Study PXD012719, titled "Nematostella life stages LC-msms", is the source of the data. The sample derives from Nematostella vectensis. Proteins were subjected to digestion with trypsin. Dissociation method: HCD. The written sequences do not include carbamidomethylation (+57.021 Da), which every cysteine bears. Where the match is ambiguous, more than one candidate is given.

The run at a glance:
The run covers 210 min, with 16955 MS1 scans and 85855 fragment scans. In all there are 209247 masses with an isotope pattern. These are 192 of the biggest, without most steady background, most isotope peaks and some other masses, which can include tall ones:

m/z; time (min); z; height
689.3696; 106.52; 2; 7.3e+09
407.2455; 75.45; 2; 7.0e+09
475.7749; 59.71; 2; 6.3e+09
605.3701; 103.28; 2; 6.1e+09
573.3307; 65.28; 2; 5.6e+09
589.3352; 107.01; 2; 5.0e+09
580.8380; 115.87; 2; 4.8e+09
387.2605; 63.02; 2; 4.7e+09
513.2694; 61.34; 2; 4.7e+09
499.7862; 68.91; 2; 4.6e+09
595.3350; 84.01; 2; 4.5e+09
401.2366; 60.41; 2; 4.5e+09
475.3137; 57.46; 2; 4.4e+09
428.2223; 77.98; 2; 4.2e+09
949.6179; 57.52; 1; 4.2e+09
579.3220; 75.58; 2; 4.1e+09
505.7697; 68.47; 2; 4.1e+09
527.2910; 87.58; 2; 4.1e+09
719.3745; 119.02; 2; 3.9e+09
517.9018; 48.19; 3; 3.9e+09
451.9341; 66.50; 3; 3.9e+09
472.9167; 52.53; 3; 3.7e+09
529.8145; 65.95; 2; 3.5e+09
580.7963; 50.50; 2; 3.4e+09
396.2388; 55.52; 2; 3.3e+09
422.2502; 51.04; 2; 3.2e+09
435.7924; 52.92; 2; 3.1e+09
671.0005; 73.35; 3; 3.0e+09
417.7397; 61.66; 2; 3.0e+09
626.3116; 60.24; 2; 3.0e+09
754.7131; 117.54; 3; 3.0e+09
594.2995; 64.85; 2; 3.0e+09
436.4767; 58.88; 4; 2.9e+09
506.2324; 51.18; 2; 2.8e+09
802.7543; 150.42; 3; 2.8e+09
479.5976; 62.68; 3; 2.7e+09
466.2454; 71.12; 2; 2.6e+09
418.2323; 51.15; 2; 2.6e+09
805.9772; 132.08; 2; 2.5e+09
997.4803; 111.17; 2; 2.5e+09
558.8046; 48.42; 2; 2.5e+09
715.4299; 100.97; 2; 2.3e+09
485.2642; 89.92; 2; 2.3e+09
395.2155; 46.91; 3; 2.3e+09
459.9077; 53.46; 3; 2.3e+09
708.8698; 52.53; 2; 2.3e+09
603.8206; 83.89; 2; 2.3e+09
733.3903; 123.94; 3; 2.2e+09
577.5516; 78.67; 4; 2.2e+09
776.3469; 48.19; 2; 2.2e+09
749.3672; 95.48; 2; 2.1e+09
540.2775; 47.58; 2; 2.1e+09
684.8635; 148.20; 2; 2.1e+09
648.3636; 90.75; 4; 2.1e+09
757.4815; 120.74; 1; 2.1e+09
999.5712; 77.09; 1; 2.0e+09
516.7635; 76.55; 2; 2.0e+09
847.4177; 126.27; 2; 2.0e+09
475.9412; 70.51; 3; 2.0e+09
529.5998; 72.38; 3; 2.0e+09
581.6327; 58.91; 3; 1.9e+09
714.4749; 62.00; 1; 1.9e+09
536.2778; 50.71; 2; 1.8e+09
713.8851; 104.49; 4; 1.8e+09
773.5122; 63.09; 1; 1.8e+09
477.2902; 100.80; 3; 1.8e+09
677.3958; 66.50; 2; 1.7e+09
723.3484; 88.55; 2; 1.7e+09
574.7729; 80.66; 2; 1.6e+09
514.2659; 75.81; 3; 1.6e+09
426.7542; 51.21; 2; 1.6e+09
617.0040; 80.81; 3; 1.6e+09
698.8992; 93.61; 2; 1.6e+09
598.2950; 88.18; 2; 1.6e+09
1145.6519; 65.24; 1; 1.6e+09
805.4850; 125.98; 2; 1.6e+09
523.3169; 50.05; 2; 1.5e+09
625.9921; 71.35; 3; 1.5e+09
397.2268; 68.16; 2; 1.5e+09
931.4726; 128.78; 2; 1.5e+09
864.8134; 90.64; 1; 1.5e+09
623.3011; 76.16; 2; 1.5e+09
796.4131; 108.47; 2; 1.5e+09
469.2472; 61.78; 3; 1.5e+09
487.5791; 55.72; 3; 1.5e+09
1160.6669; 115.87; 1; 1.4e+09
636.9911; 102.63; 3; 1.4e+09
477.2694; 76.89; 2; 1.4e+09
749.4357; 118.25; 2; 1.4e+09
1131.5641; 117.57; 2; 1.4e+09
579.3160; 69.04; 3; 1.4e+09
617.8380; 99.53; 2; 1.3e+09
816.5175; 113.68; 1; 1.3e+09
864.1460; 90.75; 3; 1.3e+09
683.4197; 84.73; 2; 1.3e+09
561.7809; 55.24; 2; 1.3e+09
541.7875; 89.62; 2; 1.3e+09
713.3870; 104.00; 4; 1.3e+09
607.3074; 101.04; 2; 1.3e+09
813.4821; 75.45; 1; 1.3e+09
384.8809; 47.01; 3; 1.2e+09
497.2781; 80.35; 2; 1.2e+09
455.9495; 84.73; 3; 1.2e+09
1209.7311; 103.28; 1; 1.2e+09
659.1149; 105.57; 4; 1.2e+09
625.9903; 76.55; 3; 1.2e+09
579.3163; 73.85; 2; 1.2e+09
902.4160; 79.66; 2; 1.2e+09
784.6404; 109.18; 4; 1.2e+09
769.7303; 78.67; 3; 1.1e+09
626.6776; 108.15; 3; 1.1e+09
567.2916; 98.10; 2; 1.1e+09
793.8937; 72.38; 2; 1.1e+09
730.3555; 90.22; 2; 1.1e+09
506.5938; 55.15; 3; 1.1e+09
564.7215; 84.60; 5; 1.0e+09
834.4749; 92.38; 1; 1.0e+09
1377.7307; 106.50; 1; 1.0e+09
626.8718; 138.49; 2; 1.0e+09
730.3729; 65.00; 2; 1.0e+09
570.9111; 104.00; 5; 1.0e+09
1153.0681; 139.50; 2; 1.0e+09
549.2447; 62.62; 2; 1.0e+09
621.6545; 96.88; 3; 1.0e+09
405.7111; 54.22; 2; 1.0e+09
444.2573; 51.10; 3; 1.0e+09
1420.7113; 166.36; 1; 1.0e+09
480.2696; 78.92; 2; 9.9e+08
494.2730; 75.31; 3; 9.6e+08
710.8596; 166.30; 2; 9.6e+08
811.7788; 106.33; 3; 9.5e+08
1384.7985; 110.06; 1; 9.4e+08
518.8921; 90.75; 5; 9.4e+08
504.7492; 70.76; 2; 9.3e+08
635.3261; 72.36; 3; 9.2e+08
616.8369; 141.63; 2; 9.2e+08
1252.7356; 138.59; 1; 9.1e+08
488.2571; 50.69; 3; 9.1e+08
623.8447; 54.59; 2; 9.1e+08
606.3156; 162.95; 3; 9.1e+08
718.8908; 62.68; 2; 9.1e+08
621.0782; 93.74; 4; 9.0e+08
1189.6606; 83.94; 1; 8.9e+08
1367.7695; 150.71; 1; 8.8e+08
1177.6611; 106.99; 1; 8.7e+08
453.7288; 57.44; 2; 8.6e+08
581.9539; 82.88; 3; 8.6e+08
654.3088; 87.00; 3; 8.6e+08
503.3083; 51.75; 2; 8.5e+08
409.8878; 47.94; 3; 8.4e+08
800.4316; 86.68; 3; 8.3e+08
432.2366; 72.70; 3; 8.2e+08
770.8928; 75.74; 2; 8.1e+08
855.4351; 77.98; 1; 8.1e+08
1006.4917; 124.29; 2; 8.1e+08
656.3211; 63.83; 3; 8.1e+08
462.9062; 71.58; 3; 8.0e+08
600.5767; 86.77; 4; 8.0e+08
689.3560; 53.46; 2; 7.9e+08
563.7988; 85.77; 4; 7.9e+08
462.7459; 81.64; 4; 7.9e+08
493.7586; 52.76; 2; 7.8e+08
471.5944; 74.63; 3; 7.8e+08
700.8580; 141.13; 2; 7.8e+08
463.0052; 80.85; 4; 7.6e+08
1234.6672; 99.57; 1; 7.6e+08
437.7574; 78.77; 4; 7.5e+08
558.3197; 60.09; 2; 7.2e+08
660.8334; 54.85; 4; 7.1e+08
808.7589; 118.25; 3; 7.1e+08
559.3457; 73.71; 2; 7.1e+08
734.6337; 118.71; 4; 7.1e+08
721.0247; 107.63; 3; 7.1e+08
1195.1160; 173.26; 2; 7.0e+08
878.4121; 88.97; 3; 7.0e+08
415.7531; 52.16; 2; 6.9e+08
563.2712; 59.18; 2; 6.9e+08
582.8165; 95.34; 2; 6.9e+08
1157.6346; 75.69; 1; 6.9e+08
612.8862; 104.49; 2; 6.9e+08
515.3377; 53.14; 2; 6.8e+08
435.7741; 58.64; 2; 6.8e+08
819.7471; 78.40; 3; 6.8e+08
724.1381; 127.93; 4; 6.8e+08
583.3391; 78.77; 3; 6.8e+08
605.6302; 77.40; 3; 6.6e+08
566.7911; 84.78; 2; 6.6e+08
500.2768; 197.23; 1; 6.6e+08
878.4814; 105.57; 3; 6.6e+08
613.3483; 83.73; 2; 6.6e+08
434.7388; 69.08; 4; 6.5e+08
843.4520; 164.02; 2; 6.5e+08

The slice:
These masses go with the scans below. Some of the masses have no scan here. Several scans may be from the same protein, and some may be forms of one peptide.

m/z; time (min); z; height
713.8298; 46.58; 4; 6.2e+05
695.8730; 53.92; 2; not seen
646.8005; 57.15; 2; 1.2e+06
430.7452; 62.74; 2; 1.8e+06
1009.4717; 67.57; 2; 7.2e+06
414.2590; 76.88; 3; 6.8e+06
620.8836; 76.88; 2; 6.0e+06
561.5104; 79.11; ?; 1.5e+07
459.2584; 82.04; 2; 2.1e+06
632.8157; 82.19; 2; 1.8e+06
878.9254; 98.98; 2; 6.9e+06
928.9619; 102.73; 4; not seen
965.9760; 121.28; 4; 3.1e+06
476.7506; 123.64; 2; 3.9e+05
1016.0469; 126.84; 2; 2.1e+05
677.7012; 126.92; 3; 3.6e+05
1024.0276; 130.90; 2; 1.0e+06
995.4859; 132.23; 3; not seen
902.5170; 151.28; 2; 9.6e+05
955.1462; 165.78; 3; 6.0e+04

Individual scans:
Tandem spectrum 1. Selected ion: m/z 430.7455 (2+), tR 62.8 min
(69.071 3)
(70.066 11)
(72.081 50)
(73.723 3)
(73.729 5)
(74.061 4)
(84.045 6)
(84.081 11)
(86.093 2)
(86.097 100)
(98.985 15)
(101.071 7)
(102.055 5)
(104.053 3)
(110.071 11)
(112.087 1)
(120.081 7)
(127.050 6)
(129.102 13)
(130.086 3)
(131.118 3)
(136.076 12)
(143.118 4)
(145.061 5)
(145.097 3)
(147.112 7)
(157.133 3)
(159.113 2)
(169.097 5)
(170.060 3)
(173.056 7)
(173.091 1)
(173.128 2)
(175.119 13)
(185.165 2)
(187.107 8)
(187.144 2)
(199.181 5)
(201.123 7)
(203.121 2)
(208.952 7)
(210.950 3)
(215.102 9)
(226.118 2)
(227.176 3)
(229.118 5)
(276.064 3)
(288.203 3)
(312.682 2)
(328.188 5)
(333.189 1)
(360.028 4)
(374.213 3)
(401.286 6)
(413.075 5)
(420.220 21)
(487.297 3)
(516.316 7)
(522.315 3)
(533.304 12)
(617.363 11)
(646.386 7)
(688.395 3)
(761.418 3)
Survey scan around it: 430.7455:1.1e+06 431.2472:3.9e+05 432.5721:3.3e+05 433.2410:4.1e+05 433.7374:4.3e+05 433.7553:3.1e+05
Peaks accounted for: 72.081 [imm. V], 86.097 [imm. L/I], 112.087 [imm. R-NH3], 173.128 [int LS-CO], 175.119 [y(1)], 187.107 [a(2)], 199.181 [int LL-CO], 201.123 [int LS], 215.102 [b(2)], 227.176 [int LL], 229.118 [int DL], 328.188 [b(3)], 333.189 [y(3)], 420.220 [y(4)], 533.304 [y(5)], 646.386 [y(6)], 761.418 [y(7)]
Putative peptide: VDLLSASR [98%]
Source protein: AH domain-containing protein (NEMVEDRAFT_v1g228048, A7RHY1)

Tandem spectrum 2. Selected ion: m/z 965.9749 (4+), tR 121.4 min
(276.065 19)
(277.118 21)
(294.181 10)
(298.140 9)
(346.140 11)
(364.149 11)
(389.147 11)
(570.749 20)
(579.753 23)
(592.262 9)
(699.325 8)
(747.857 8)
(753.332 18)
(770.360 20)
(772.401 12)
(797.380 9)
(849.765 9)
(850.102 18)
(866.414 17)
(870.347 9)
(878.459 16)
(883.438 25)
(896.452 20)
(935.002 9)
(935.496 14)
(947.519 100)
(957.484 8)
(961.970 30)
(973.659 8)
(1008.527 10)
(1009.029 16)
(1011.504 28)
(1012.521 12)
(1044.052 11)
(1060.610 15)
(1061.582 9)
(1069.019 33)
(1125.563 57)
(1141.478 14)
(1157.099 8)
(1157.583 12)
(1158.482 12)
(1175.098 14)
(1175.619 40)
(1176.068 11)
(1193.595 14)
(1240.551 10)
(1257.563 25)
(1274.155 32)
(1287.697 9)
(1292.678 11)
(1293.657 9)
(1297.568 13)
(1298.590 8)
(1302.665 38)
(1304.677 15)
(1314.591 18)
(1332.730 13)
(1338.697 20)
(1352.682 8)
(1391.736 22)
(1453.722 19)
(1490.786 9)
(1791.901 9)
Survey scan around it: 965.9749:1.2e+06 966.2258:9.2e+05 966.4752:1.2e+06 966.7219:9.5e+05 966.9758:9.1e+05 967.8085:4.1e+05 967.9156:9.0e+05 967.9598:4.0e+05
Peaks accounted for: 276.065 [int CD], 346.140 [int DVM], 389.147 [int LCD], 570.749 [b(10)-H2O²⁺], 579.753 [b(10)²⁺], 699.325 [b(6)], 753.332 [b(7)-NH3], 770.360 [b(7)], 797.380 [b(15)-H2O²⁺], 849.765 [y(23)³⁺], 850.102 [y(23)³⁺ iso1], 866.414 [b(8)-NH3], 883.438 [b(8)], 896.452 [y(16)²⁺], 961.970 [y(17)²⁺], 1011.504 [y(18)²⁺], 1069.019 [y(19)²⁺], 1125.563 [y(20)²⁺], 1141.478 [b(10)-NH3], 1158.482 [b(10)], 1175.098 [y(21)²⁺], 1176.068 [b(22)-H2O²⁺], 1240.551 [b(11)-NH3], 1257.563 [b(11)], 1274.155 [y(23)²⁺], 1293.657 [y(24)-H2O²⁺], 1297.568 [b(12)-NH3], 1302.665 [y(24)²⁺], 1314.591 [b(12)], 1332.730 [y(12)], 1791.901 [y(16)]
Putative peptide: QFTHNAALCDVGPTVLDVMGLECPKEMTGTSLLQK [90%]
Source protein: 2,3-bisphosphoglycerate-independent phosphoglycerate mutase (NEMVEDRAFT_v1g183697, A7RZB7)

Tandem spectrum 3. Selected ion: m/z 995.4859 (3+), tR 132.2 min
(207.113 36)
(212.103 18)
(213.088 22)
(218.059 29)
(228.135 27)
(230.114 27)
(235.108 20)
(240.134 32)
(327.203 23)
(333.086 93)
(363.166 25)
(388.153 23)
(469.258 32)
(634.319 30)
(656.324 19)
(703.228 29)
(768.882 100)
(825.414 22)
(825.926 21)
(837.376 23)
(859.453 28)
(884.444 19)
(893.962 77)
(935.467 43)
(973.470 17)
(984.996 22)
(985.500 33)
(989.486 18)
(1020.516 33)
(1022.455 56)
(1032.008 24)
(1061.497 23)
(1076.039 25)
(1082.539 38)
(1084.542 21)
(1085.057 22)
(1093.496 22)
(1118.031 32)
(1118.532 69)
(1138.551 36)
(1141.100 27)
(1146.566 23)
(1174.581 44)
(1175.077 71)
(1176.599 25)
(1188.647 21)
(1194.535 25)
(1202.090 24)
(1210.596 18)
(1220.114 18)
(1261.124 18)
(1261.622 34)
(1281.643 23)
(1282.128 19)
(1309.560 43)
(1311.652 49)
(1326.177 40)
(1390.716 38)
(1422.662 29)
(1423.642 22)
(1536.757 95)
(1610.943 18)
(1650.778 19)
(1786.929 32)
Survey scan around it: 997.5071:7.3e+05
Peaks accounted for: 213.088 [int DP], 218.059 [b(2)], 228.135 [int AVG], 333.086 [b(3)], 469.258 [y(3)], 656.324 [y(10)²⁺], 703.228 [b(7)], 768.882 [y(12)²⁺], 825.414 [y(13)²⁺], 859.453 [y(6)], 884.444 [y(23)³⁺], 935.467 [y(15)²⁺], 984.996 [y(16)²⁺], 985.500 [y(16)²⁺ iso1], 1020.516 [y(17)²⁺], 1061.497 [y(8)], 1076.039 [y(18)-NH3²⁺], 1084.542 [y(18)²⁺], 1141.100 [y(19)²⁺], 1174.581 [y(9)], 1176.599 [y(20)²⁺], 1220.114 [y(21)²⁺], 1311.652 [y(10)], 1326.177 [y(23)²⁺], 1422.662 [y(11)-NH3], 1536.757 [y(12)]
Putative peptide: CGDPDSALQAVGYIPQHLSDFKDFFR via the M+1 peak [90%]
Source protein: Nuclear pore protein (NEMVEDRAFT_v1g242660, A7S3U8)

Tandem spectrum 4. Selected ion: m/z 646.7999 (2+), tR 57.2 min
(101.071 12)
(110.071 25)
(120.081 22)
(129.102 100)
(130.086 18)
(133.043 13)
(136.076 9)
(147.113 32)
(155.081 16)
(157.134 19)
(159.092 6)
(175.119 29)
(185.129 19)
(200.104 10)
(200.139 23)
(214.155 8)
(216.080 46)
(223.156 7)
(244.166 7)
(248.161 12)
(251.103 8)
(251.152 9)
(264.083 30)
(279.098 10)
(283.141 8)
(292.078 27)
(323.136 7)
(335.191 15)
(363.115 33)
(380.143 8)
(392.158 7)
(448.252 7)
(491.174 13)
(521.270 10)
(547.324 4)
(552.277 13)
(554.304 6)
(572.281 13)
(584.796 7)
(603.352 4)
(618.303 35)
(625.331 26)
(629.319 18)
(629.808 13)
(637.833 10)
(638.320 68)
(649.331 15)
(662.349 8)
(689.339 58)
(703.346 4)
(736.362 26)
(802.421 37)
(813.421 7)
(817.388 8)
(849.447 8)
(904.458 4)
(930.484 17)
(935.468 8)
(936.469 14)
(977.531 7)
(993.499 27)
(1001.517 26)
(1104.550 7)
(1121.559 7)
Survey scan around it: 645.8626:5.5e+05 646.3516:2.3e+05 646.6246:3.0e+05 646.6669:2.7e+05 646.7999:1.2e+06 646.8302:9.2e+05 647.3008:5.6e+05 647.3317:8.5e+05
Peaks accounted for: 101.071 [imm. Q], 133.043 [a(1)], 175.119 [y(1)], 264.083 [a(2)], 292.078 [b(2)], 363.115 [b(3)], 491.174 [b(4)], 618.303 [y(5)], 689.339 [y(6)], 802.421 [y(7)], 930.484 [y(8)], 1001.517 [y(9)]
Putative peptide: CMAQIAPSCVR [99%]
Source protein: microsomal epoxide hydrolase (NEMVEDRAFT_v1g141685, A7T1E2)

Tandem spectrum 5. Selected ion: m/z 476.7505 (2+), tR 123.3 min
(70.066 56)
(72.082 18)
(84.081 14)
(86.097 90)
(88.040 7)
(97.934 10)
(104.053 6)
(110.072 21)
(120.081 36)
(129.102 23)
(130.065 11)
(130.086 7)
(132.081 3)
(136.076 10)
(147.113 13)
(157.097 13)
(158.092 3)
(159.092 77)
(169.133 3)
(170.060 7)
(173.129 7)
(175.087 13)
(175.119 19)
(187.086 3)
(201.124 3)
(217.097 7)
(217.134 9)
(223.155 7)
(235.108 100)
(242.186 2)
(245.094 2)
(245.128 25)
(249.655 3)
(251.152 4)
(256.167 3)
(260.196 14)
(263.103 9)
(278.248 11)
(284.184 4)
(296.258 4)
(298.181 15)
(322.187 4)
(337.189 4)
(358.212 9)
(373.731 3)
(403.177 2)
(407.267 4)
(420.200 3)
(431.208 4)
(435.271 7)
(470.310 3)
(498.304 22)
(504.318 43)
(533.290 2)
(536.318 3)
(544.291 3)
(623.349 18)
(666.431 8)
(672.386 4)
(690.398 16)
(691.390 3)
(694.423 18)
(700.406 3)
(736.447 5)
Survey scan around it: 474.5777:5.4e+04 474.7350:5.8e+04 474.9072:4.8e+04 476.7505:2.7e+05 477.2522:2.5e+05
Peaks accounted for: 70.066 [imm. P], 84.081 [imm. K-NH3], 86.097 [imm. L/I], 88.040 [a(1)], 120.081 [imm. F], 129.102 [y(1)-H2O], 130.086 [y(1)-NH3], 147.113 [y(1)], 159.092 [imm. W], 217.134 [int PF-CO], 235.108 [a(2)], 242.186 [y(2)-H2O], 245.094 [b(2)-H2O], 245.128 [int PF], 260.196 [y(2)], 263.103 [b(2)], 337.189 [y(5)-NH3²⁺], 358.212 [int PFI], 407.267 [y(3)], 431.208 [int FWP], 504.318 [y(4)], 544.291 [int WPFI], 690.398 [y(5)]
Putative peptide: DFWPFIK [95%]
Source protein: Nuclear pore protein (NEMVEDRAFT_v1g242660, A7S3U8)

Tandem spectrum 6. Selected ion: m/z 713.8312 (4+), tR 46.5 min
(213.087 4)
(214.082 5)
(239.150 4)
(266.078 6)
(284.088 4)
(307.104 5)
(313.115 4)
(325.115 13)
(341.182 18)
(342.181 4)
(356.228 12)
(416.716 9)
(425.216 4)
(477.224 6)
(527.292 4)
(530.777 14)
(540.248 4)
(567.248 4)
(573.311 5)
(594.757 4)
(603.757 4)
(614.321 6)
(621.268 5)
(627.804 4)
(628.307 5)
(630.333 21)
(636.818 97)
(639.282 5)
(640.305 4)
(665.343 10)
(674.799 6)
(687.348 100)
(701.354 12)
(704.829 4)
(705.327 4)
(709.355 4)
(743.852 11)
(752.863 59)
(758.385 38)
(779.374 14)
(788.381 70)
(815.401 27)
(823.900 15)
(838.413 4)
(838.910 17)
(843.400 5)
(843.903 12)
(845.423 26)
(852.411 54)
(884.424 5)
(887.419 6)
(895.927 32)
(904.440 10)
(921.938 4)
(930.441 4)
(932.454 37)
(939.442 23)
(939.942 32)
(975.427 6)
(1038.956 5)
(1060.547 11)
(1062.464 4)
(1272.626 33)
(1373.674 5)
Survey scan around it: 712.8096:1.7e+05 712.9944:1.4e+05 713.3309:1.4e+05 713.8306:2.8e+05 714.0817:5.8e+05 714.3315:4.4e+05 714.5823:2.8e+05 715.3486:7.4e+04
Peaks accounted for: 342.181 [y(5)-H2O²⁺], 594.757 [y(10)-H2O²⁺], 603.757 [y(10)²⁺], 639.282 [y(11)²⁺], 701.354 [y(5)], 758.385 [y(6)], 845.423 [y(7)], 887.419 [b(8)-H2O]
Putative peptide: SNFSDLLQQAEQLTADMDSGWELPR[Deamidated] [35%]; something else [65%]
Source protein: Nuclear pore protein (NEMVEDRAFT_v1g242660, A7S3U8), if the peptide is right

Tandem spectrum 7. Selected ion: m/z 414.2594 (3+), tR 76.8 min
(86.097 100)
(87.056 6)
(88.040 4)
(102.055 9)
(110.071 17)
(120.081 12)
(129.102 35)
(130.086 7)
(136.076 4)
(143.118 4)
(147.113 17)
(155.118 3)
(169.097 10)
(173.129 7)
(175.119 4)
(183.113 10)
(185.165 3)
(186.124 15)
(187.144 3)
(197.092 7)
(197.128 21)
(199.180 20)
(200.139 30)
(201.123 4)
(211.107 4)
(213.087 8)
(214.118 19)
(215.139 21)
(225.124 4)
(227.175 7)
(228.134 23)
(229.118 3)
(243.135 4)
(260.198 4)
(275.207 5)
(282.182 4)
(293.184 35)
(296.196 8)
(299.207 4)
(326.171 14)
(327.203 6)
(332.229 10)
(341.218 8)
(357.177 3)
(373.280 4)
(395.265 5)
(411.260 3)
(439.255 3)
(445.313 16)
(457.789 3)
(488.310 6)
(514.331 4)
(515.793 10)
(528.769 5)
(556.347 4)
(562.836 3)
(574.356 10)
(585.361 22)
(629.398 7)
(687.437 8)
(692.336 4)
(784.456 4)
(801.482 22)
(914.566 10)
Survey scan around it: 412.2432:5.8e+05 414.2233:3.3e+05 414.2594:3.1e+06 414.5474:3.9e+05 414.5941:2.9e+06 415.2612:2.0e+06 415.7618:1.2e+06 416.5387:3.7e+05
Peaks accounted for: 86.097 [imm. L/I], 87.056 [imm. N], 102.055 [imm. E], 129.102 [y(1)-H2O], 130.086 [y(1)-NH3], 147.113 [y(1)], 186.124 [a(2)], 197.092 [b(2)-NH3], 214.118 [b(2)], 275.207 [y(2)], 299.207 [a(3)], 327.203 [b(3)], 332.229 [y(3)], 341.218 [int NLI], 357.177 [int NLE], 445.313 [y(4)], 457.789 [y(8)²⁺], 514.331 [y(9)²⁺], 556.347 [y(5)-H2O], 562.836 [y(10)-NH3²⁺], 574.356 [y(5)], 687.437 [y(6)], 784.456 [y(7)-NH3], 801.482 [y(7)], 914.566 [y(8)]
Putative peptide: VNLINLELGKK [99%]
Source protein: WD repeat-containing protein 61 (NEMVEDRAFT_v1g180603, A7RPT3)

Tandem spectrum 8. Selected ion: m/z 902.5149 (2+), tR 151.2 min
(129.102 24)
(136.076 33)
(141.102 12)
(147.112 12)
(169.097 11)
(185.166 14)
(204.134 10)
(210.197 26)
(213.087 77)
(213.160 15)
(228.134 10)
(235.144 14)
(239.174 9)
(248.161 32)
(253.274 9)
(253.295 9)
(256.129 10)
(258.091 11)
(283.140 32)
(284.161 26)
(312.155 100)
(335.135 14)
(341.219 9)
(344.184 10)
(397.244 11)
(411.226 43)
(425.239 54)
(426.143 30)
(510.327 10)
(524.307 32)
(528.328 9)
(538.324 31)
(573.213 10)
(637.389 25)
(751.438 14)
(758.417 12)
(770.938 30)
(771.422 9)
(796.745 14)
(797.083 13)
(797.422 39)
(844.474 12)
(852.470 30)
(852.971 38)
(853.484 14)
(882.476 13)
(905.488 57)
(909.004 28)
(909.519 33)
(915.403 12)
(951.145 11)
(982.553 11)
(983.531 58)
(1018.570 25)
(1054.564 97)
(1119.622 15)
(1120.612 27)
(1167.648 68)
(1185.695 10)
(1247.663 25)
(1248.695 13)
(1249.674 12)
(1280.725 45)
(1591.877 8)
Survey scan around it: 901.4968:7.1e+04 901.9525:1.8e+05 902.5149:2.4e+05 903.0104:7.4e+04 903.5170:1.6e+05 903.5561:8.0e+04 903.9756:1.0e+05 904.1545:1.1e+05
Peaks accounted for: 129.102 [y(1)-H2O], 136.076 [imm. Y], 147.112 [y(1)], 185.166 [a(2)], 213.160 [b(2)], 248.161 [y(2)], 312.155 [int PDV], 341.219 [int NIL], 397.244 [a(4)], 411.226 [y(3)], 425.239 [b(4)], 524.307 [b(5)], 538.324 [int PDVLL], 637.389 [b(6)], 751.438 [y(6)], 844.474 [y(15)-NH3²⁺], 852.971 [y(15)²⁺], 882.476 [y(7)], 983.531 [y(8)], 1054.564 [y(9)], 1167.648 [b(11)], 1280.725 [b(12)], 1591.877 [y(14)]
Putative peptide: VLPDVLLATMNILYTK [99%]
Source protein: Nuclear pore protein (NEMVEDRAFT_v1g242660, A7S3U8)

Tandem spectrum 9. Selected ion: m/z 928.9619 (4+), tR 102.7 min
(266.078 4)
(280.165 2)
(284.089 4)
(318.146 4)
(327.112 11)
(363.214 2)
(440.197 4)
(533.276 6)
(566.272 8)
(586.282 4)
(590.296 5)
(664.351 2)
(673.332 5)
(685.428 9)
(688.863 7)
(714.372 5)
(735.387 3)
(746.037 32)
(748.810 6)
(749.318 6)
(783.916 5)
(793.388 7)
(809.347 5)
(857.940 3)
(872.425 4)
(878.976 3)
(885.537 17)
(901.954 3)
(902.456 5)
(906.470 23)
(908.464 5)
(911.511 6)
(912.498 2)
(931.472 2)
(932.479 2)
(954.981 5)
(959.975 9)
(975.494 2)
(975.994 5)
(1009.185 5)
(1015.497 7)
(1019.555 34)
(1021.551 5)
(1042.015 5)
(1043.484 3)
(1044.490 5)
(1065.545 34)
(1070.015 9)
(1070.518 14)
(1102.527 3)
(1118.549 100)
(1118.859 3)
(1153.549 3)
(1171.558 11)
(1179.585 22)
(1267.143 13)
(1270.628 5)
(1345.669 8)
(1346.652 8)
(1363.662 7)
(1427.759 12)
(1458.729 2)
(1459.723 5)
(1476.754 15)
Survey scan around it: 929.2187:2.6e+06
Peaks accounted for: 318.146 [int PGY], 363.214 [int PHK], 533.276 [y(10)²⁺], 590.296 [b(10)²⁺], 664.351 [b(6)], 673.332 [b(12)-H2O²⁺], 714.372 [y(13)²⁺], 746.037 [y(21)³⁺], 793.388 [b(7)], 857.940 [y(16)²⁺], 906.470 [b(8)], 931.472 [y(17)²⁺], 959.975 [y(18)²⁺], 1019.555 [b(9)], 1065.545 [y(10)], 1070.015 [y(20)²⁺], 1070.518 [y(20)²⁺ iso1], 1118.549 [y(21)²⁺], 1179.585 [b(10)], 1267.143 [y(24)²⁺], 1345.669 [b(12)-H2O], 1346.652 [b(12)-NH3], 1363.662 [b(12)], 1427.759 [y(13)], 1458.729 [b(13)-H2O], 1459.723 [b(13)-NH3], 1476.754 [b(13)]
Putative peptide: KGPFAYEIICPSIPGYGFSEAPHKPGFNVYAAAR via the M+1 peak [90%]
Source protein: microsomal epoxide hydrolase (NEMVEDRAFT_v1g141685, A7T1E2)

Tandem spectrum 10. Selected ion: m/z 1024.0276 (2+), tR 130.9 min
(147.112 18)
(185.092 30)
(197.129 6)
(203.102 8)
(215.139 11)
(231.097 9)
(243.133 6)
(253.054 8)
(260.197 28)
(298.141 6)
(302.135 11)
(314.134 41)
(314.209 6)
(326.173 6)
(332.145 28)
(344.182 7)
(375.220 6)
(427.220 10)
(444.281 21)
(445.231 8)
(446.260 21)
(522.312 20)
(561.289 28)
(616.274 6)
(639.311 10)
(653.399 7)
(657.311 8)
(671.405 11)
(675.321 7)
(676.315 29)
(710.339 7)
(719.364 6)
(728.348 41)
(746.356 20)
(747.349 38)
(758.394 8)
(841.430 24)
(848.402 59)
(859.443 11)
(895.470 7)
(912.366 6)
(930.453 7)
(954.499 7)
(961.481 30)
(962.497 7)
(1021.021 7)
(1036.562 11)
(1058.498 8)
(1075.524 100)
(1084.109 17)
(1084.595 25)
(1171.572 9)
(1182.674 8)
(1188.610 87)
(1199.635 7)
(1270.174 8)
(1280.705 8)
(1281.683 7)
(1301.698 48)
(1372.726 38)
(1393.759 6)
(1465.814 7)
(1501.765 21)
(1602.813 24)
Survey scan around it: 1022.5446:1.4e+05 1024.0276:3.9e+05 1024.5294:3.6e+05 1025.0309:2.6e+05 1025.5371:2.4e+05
Peaks accounted for: 147.112 [y(1)], 185.092 [b(2)-H2O], 197.129 [int LT-H2O], 203.102 [b(2)], 215.139 [int LT], 231.097 [int TE], 243.133 [int EL], 260.197 [y(2)], 302.135 [int TEA], 314.134 [b(3)-H2O], 326.173 [int TEL-H2O], 332.145 [b(3)], 344.182 [int TEL], 375.220 [y(3)], 427.220 [b(4)-H2O], 445.231 [b(4)], 446.260 [y(4)], 561.289 [y(5)], 657.311 [b(6)-H2O], 675.321 [b(6)], 676.315 [y(6)], 728.348 [b(7)-H2O], 746.356 [b(7)], 747.349 [y(7)], 841.430 [b(8)-H2O], 848.402 [y(8)], 859.443 [b(8)], 954.499 [b(9)-H2O], 961.481 [y(9)], 1058.498 [y(10)-NH3], 1075.524 [y(10)], 1171.572 [y(11)-NH3], 1188.610 [y(11)], 1199.635 [b(11)], 1301.698 [y(12)], 1372.726 [y(13)], 1501.765 [y(14)], 1602.813 [y(15)]
Putative peptide: TTELTEALLNLTADDADLK [99%]
Source protein: RNA transcription, translation and transport factor protein (NEMVEDRAFT_v1g99348, A7RZT2)

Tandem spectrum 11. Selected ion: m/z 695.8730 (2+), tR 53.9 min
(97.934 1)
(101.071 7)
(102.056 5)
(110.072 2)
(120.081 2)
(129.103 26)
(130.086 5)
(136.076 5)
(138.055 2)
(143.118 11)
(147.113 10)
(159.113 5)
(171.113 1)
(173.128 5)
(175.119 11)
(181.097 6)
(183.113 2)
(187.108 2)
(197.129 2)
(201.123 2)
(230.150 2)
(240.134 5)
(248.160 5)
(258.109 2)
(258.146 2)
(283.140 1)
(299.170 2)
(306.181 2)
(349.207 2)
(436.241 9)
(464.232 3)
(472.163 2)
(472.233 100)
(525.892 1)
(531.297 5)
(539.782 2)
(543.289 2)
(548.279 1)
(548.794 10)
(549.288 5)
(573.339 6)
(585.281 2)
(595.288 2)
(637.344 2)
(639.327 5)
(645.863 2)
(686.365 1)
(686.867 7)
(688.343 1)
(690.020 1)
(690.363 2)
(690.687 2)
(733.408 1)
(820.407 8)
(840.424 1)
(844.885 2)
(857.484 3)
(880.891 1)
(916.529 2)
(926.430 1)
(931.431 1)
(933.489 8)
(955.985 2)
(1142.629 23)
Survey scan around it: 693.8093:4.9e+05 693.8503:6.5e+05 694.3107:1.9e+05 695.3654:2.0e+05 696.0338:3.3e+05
Peaks accounted for: 101.071 [imm. Q], 102.056 [imm. E], 129.103 [y(1)-H2O], 130.086 [y(1)-NH3], 147.113 [y(1)], 173.128 [a(2)], 183.113 [b(2)-H2O], 201.123 [b(2)], 230.150 [y(2)-H2O], 248.160 [y(2)], 349.207 [y(3)], 464.232 [y(4)], 531.297 [y(9)²⁺], 639.327 [y(11)²⁺], 686.365 [b(6)], 686.867 [precursor-H2O²⁺], 688.343 [y(6)-NH3], 820.407 [y(7)], 933.489 [y(8)]
Putative peptide: LSEKLDQLDTTK [99%]
Source protein: Nuclear pore protein (NEMVEDRAFT_v1g242660, A7S3U8)

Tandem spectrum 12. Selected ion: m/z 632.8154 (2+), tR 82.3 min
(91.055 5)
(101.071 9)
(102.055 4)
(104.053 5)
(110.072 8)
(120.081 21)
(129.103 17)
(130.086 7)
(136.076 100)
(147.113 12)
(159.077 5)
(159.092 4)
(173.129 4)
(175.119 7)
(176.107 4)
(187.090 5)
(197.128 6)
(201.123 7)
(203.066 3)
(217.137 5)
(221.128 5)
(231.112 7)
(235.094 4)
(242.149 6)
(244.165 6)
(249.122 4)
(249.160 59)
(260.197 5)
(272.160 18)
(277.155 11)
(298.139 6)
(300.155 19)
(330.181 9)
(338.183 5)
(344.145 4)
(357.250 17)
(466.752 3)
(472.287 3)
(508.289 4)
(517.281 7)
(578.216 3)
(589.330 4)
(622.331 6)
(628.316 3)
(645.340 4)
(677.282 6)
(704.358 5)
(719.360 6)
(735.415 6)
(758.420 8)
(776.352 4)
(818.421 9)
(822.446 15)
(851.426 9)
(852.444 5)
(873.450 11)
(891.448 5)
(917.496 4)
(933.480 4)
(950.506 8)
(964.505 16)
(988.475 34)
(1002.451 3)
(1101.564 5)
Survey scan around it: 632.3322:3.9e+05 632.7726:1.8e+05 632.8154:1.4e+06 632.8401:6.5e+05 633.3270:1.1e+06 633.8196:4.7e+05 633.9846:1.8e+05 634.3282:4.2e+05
Peaks accounted for: 101.071 [imm. Q], 129.103 [y(1)-H2O], 130.086 [y(1)-NH3], 136.076 [imm. Y], 147.113 [y(1)], 242.149 [int LQ], 249.160 [a(2)], 260.197 [y(2)], 277.155 [b(2)], 344.145 [int LDD], 357.250 [y(3)], 517.281 [y(4)], 628.316 [y(5)-NH3], 645.340 [y(5)], 758.420 [y(6)], 873.450 [y(7)], 988.475 [y(8)], 1101.564 [y(9)]
Putative peptide: YLDDLQCPLK [99%]
Source protein: RNA transcription, translation and transport factor protein (NEMVEDRAFT_v1g99348, A7RZT2)

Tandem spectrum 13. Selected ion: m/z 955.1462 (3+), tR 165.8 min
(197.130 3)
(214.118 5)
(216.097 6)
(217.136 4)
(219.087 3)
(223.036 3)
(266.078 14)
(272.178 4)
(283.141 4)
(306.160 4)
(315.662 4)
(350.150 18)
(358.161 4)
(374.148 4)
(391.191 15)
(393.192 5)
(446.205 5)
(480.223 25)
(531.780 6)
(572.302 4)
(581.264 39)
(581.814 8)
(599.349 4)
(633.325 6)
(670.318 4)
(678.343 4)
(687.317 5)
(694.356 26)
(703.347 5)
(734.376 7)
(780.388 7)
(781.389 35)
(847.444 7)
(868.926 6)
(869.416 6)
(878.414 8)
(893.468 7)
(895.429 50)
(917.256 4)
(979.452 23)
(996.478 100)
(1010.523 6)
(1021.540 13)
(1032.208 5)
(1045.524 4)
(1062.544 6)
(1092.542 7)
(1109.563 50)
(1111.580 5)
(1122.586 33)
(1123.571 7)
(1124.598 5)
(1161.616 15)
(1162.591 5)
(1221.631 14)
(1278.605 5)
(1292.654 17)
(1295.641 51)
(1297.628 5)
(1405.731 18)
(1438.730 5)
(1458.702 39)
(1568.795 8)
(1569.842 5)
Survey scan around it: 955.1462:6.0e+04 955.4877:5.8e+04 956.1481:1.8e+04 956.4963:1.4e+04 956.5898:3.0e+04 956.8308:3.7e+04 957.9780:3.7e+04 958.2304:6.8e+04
Peaks accounted for: 214.118 [int NV], 216.097 [int TN], 306.160 [y(2)], 350.150 [int YW], 358.161 [int DEL], 391.191 [y(7)²⁺], 393.192 [y(3)], 446.205 [int TNVM], 480.223 [y(4)], 531.780 [b(9)²⁺], 572.302 [b(10)-H2O²⁺], 581.264 [y(5)], 694.356 [y(6)], 734.376 [b(6)], 781.389 [y(7)], 847.444 [b(7)], 868.926 [b(14)-H2O²⁺], 878.414 [y(8)-NH3], 895.429 [y(8)], 979.452 [y(9)-NH3], 996.478 [y(9)], 1045.524 [b(9)-NH3], 1062.544 [b(9)], 1092.542 [y(10)-NH3], 1109.563 [y(10)], 1161.616 [b(10)], 1278.605 [y(11)-NH3], 1292.654 [b(11)], 1295.641 [y(11)], 1405.731 [b(12)], 1458.702 [y(12)], 1568.795 [b(13)]
Putative peptide: FTKDELLTNVMIYWLTNSITSSMR [99%]
Source protein: microsomal epoxide hydrolase (NEMVEDRAFT_v1g141685, A7T1E2)

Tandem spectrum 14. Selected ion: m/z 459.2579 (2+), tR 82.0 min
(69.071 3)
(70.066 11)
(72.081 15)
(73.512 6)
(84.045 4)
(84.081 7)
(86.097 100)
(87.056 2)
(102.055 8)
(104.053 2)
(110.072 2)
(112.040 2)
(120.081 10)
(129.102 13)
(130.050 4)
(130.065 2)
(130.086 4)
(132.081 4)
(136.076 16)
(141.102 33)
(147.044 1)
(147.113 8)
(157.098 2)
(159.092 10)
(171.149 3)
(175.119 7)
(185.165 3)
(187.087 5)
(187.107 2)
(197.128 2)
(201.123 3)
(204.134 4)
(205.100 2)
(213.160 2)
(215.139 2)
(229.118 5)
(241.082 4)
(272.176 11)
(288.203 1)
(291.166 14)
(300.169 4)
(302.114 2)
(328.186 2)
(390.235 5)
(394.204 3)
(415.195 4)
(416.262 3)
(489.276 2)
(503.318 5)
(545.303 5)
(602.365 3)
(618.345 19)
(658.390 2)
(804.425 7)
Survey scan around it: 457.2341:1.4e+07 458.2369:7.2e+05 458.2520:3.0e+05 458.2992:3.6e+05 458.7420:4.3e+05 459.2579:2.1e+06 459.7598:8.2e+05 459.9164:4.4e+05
Peaks accounted for: 72.081 [imm. V], 84.081 [imm. K-NH3], 86.097 [imm. L/I], 129.102 [y(1)-H2O], 130.086 [y(1)-NH3], 147.113 [y(1)], 159.092 [imm. W], 185.165 [int LV-CO], 187.107 [y(2)-NH3], 201.123 [int DL-CO], 204.134 [y(2)], 213.160 [int LV], 229.118 [int DL], 272.176 [a(2)], 291.166 [y(3)], 300.169 [b(2)], 302.114 [int WD], 328.186 [int DLV], 390.235 [y(4)], 394.204 [y(7)-NH3²⁺], 415.195 [b(3)], 503.318 [y(5)], 618.345 [y(6)], 804.425 [y(7)]
Putative peptide: IWDLVSGK [99%]
Source protein: WD repeat-containing protein 61 (NEMVEDRAFT_v1g180603, A7RPT3)

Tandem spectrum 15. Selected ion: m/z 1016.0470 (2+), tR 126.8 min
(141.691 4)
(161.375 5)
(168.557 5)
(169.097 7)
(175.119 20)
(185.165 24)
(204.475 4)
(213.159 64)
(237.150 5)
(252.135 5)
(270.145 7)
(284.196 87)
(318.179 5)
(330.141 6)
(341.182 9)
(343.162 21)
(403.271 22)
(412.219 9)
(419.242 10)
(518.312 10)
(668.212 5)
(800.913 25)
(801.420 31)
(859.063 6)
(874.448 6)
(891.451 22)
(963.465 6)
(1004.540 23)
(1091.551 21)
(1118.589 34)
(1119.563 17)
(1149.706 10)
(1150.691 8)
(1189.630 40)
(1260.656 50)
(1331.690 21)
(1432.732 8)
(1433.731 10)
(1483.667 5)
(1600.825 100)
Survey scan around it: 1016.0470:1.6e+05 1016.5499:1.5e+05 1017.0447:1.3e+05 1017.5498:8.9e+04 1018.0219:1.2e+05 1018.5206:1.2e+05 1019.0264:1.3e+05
Peaks accounted for: 169.097 [int PA], 175.119 [y(1)], 185.165 [a(2)], 213.159 [b(2)], 252.135 [int PAT-H2O], 270.145 [int PAT], 284.196 [b(3)], 318.179 [int VAF], 341.182 [int PATA], 412.219 [int PATAA], 419.242 [y(3)], 518.312 [y(4)], 800.913 [y(15)²⁺], 801.420 [y(15)²⁺ iso1], 874.448 [y(16)²⁺], 891.451 [y(7)], 1004.540 [y(8)], 1118.589 [y(9)], 1189.630 [y(10)], 1260.656 [y(11)], 1331.690 [y(12)], 1432.732 [y(13)], 1433.731 [y(13) iso1], 1600.825 [y(15)]
Putative peptide: LVAFPATAAANICNVVLMR [99%]
Source protein: Sidoreflexin (NEMVEDRAFT_v1g98958, A7RZJ3)

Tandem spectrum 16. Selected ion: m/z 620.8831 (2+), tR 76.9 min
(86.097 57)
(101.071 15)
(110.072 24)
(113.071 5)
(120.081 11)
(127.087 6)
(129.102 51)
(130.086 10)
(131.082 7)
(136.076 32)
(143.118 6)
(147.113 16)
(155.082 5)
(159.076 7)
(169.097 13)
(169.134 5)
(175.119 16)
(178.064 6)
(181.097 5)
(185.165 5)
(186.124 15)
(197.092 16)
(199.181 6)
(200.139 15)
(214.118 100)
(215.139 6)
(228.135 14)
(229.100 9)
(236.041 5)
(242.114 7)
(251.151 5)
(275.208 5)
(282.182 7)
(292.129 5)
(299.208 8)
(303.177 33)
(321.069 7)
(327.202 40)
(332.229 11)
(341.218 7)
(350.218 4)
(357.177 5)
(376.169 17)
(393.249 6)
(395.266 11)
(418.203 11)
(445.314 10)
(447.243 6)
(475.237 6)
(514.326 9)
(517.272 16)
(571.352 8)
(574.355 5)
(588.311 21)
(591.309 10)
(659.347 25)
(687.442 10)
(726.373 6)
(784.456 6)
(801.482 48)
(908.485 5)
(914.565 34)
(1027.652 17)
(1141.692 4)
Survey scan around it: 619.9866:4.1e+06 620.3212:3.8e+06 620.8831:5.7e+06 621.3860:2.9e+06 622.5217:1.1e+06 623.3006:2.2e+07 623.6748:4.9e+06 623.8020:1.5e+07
Same neutral mass as scan 7, at another charge and at about the same time. The peaks in common include scan 7's y(2), y(3), y(4), y(5), y(6), y(7), y(8) and y(9)²⁺.
Peaks accounted for: 86.097 [imm. L/I], 129.102 [y(1)-H2O], 130.086 [y(1)-NH3], 147.113 [y(1)], 186.124 [a(2)], 197.092 [b(2)-NH3], 200.139 [int NL-CO], 214.118 [b(2)], 228.135 [int NL], 275.208 [y(2)], 299.208 [a(3)], 327.202 [b(3)], 332.229 [y(3)], 341.218 [int NLI], 357.177 [int NLE], 445.314 [y(4)], 514.326 [y(9)²⁺], 571.352 [y(10)²⁺], 574.355 [y(5)], 687.442 [y(6)], 784.456 [y(7)-NH3], 801.482 [y(7)], 914.565 [y(8)], 1027.652 [y(9)], 1141.692 [y(10)]
Putative peptide: VNLINLELGKK [99%]
Source protein: WD repeat-containing protein 61 (NEMVEDRAFT_v1g180603, A7RPT3)

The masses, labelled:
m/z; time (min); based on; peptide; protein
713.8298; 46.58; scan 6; SNFSDLLQQAEQLTADMDSGWELPR[Deamidated] (only a guess); Nuclear pore protein (A7S3U8), if the peptide is right
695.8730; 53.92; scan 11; LSEKLDQLDTTK; Nuclear pore protein (A7S3U8)
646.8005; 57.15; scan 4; CMAQIAPSCVR; microsomal epoxide hydrolase (A7T1E2)
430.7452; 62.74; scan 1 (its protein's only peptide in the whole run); VDLLSASR; AH domain-containing protein (A7RHY1) (rests on one peptide)
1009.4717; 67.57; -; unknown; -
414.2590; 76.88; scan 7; VNLINLELGKK; WD repeat-containing protein 61 (A7RPT3)
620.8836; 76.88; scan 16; VNLINLELGKK; WD repeat-containing protein 61 (A7RPT3)
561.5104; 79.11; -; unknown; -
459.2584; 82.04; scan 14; IWDLVSGK; WD repeat-containing protein 61 (A7RPT3)
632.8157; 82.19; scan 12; YLDDLQCPLK; RNA transcription, translation and transport factor protein (A7RZT2)
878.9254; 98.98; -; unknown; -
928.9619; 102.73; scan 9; KGPFAYEIICPSIPGYGFSEAPHKPGFNVYAAAR via the M+1 peak; microsomal epoxide hydrolase (A7T1E2)
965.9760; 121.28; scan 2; QFTHNAALCDVGPTVLDVMGLECPKEMTGTSLLQK; 2,3-bisphosphoglycerate-independent phosphoglycerate mutase (A7RZB7)
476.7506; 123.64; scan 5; DFWPFIK; Nuclear pore protein (A7S3U8)
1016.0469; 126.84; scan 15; LVAFPATAAANICNVVLMR; Sidoreflexin (A7RZJ3)
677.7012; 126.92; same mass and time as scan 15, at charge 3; LVAFPATAAANICNVVLMR; Sidoreflexin (A7RZJ3)
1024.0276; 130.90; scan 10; TTELTEALLNLTADDADLK; RNA transcription, translation and transport factor protein (A7RZT2)
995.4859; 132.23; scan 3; CGDPDSALQAVGYIPQHLSDFKDFFR via the M+1 peak; Nuclear pore protein (A7S3U8)
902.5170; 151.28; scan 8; VLPDVLLATMNILYTK; Nuclear pore protein (A7S3U8)
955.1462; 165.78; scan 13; FTKDELLTNVMIYWLTNSITSSMR; microsomal epoxide hydrolase (A7T1E2)

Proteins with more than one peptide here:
- Scans 3, 5, 8 and 11: 4 peptides of Nuclear pore protein (NEMVEDRAFT_v1g242660, A7S3U8). These scans cover residues 71-82, 218-224, 323-348 and 739-754 of its 817 residues. Scan 6 may belong here too.
- Scans 4, 9 and 13: 3 peptides of microsomal epoxide hydrolase (NEMVEDRAFT_v1g141685, A7T1E2). These scans cover residues 138-171, 199-209 and 307-330 of its 417 residues.
- Scans 7, 14 and 16: 2 peptides of WD repeat-containing protein 61 (NEMVEDRAFT_v1g180603, A7RPT3). These scans cover residues 87-94 and 127-137 of its 302 residues.
- Scans 10 and 12: 2 peptides of RNA transcription, translation and transport factor protein (NEMVEDRAFT_v1g99348, A7RZT2). These scans cover residues 63-72 and 113-131 of its 236 residues.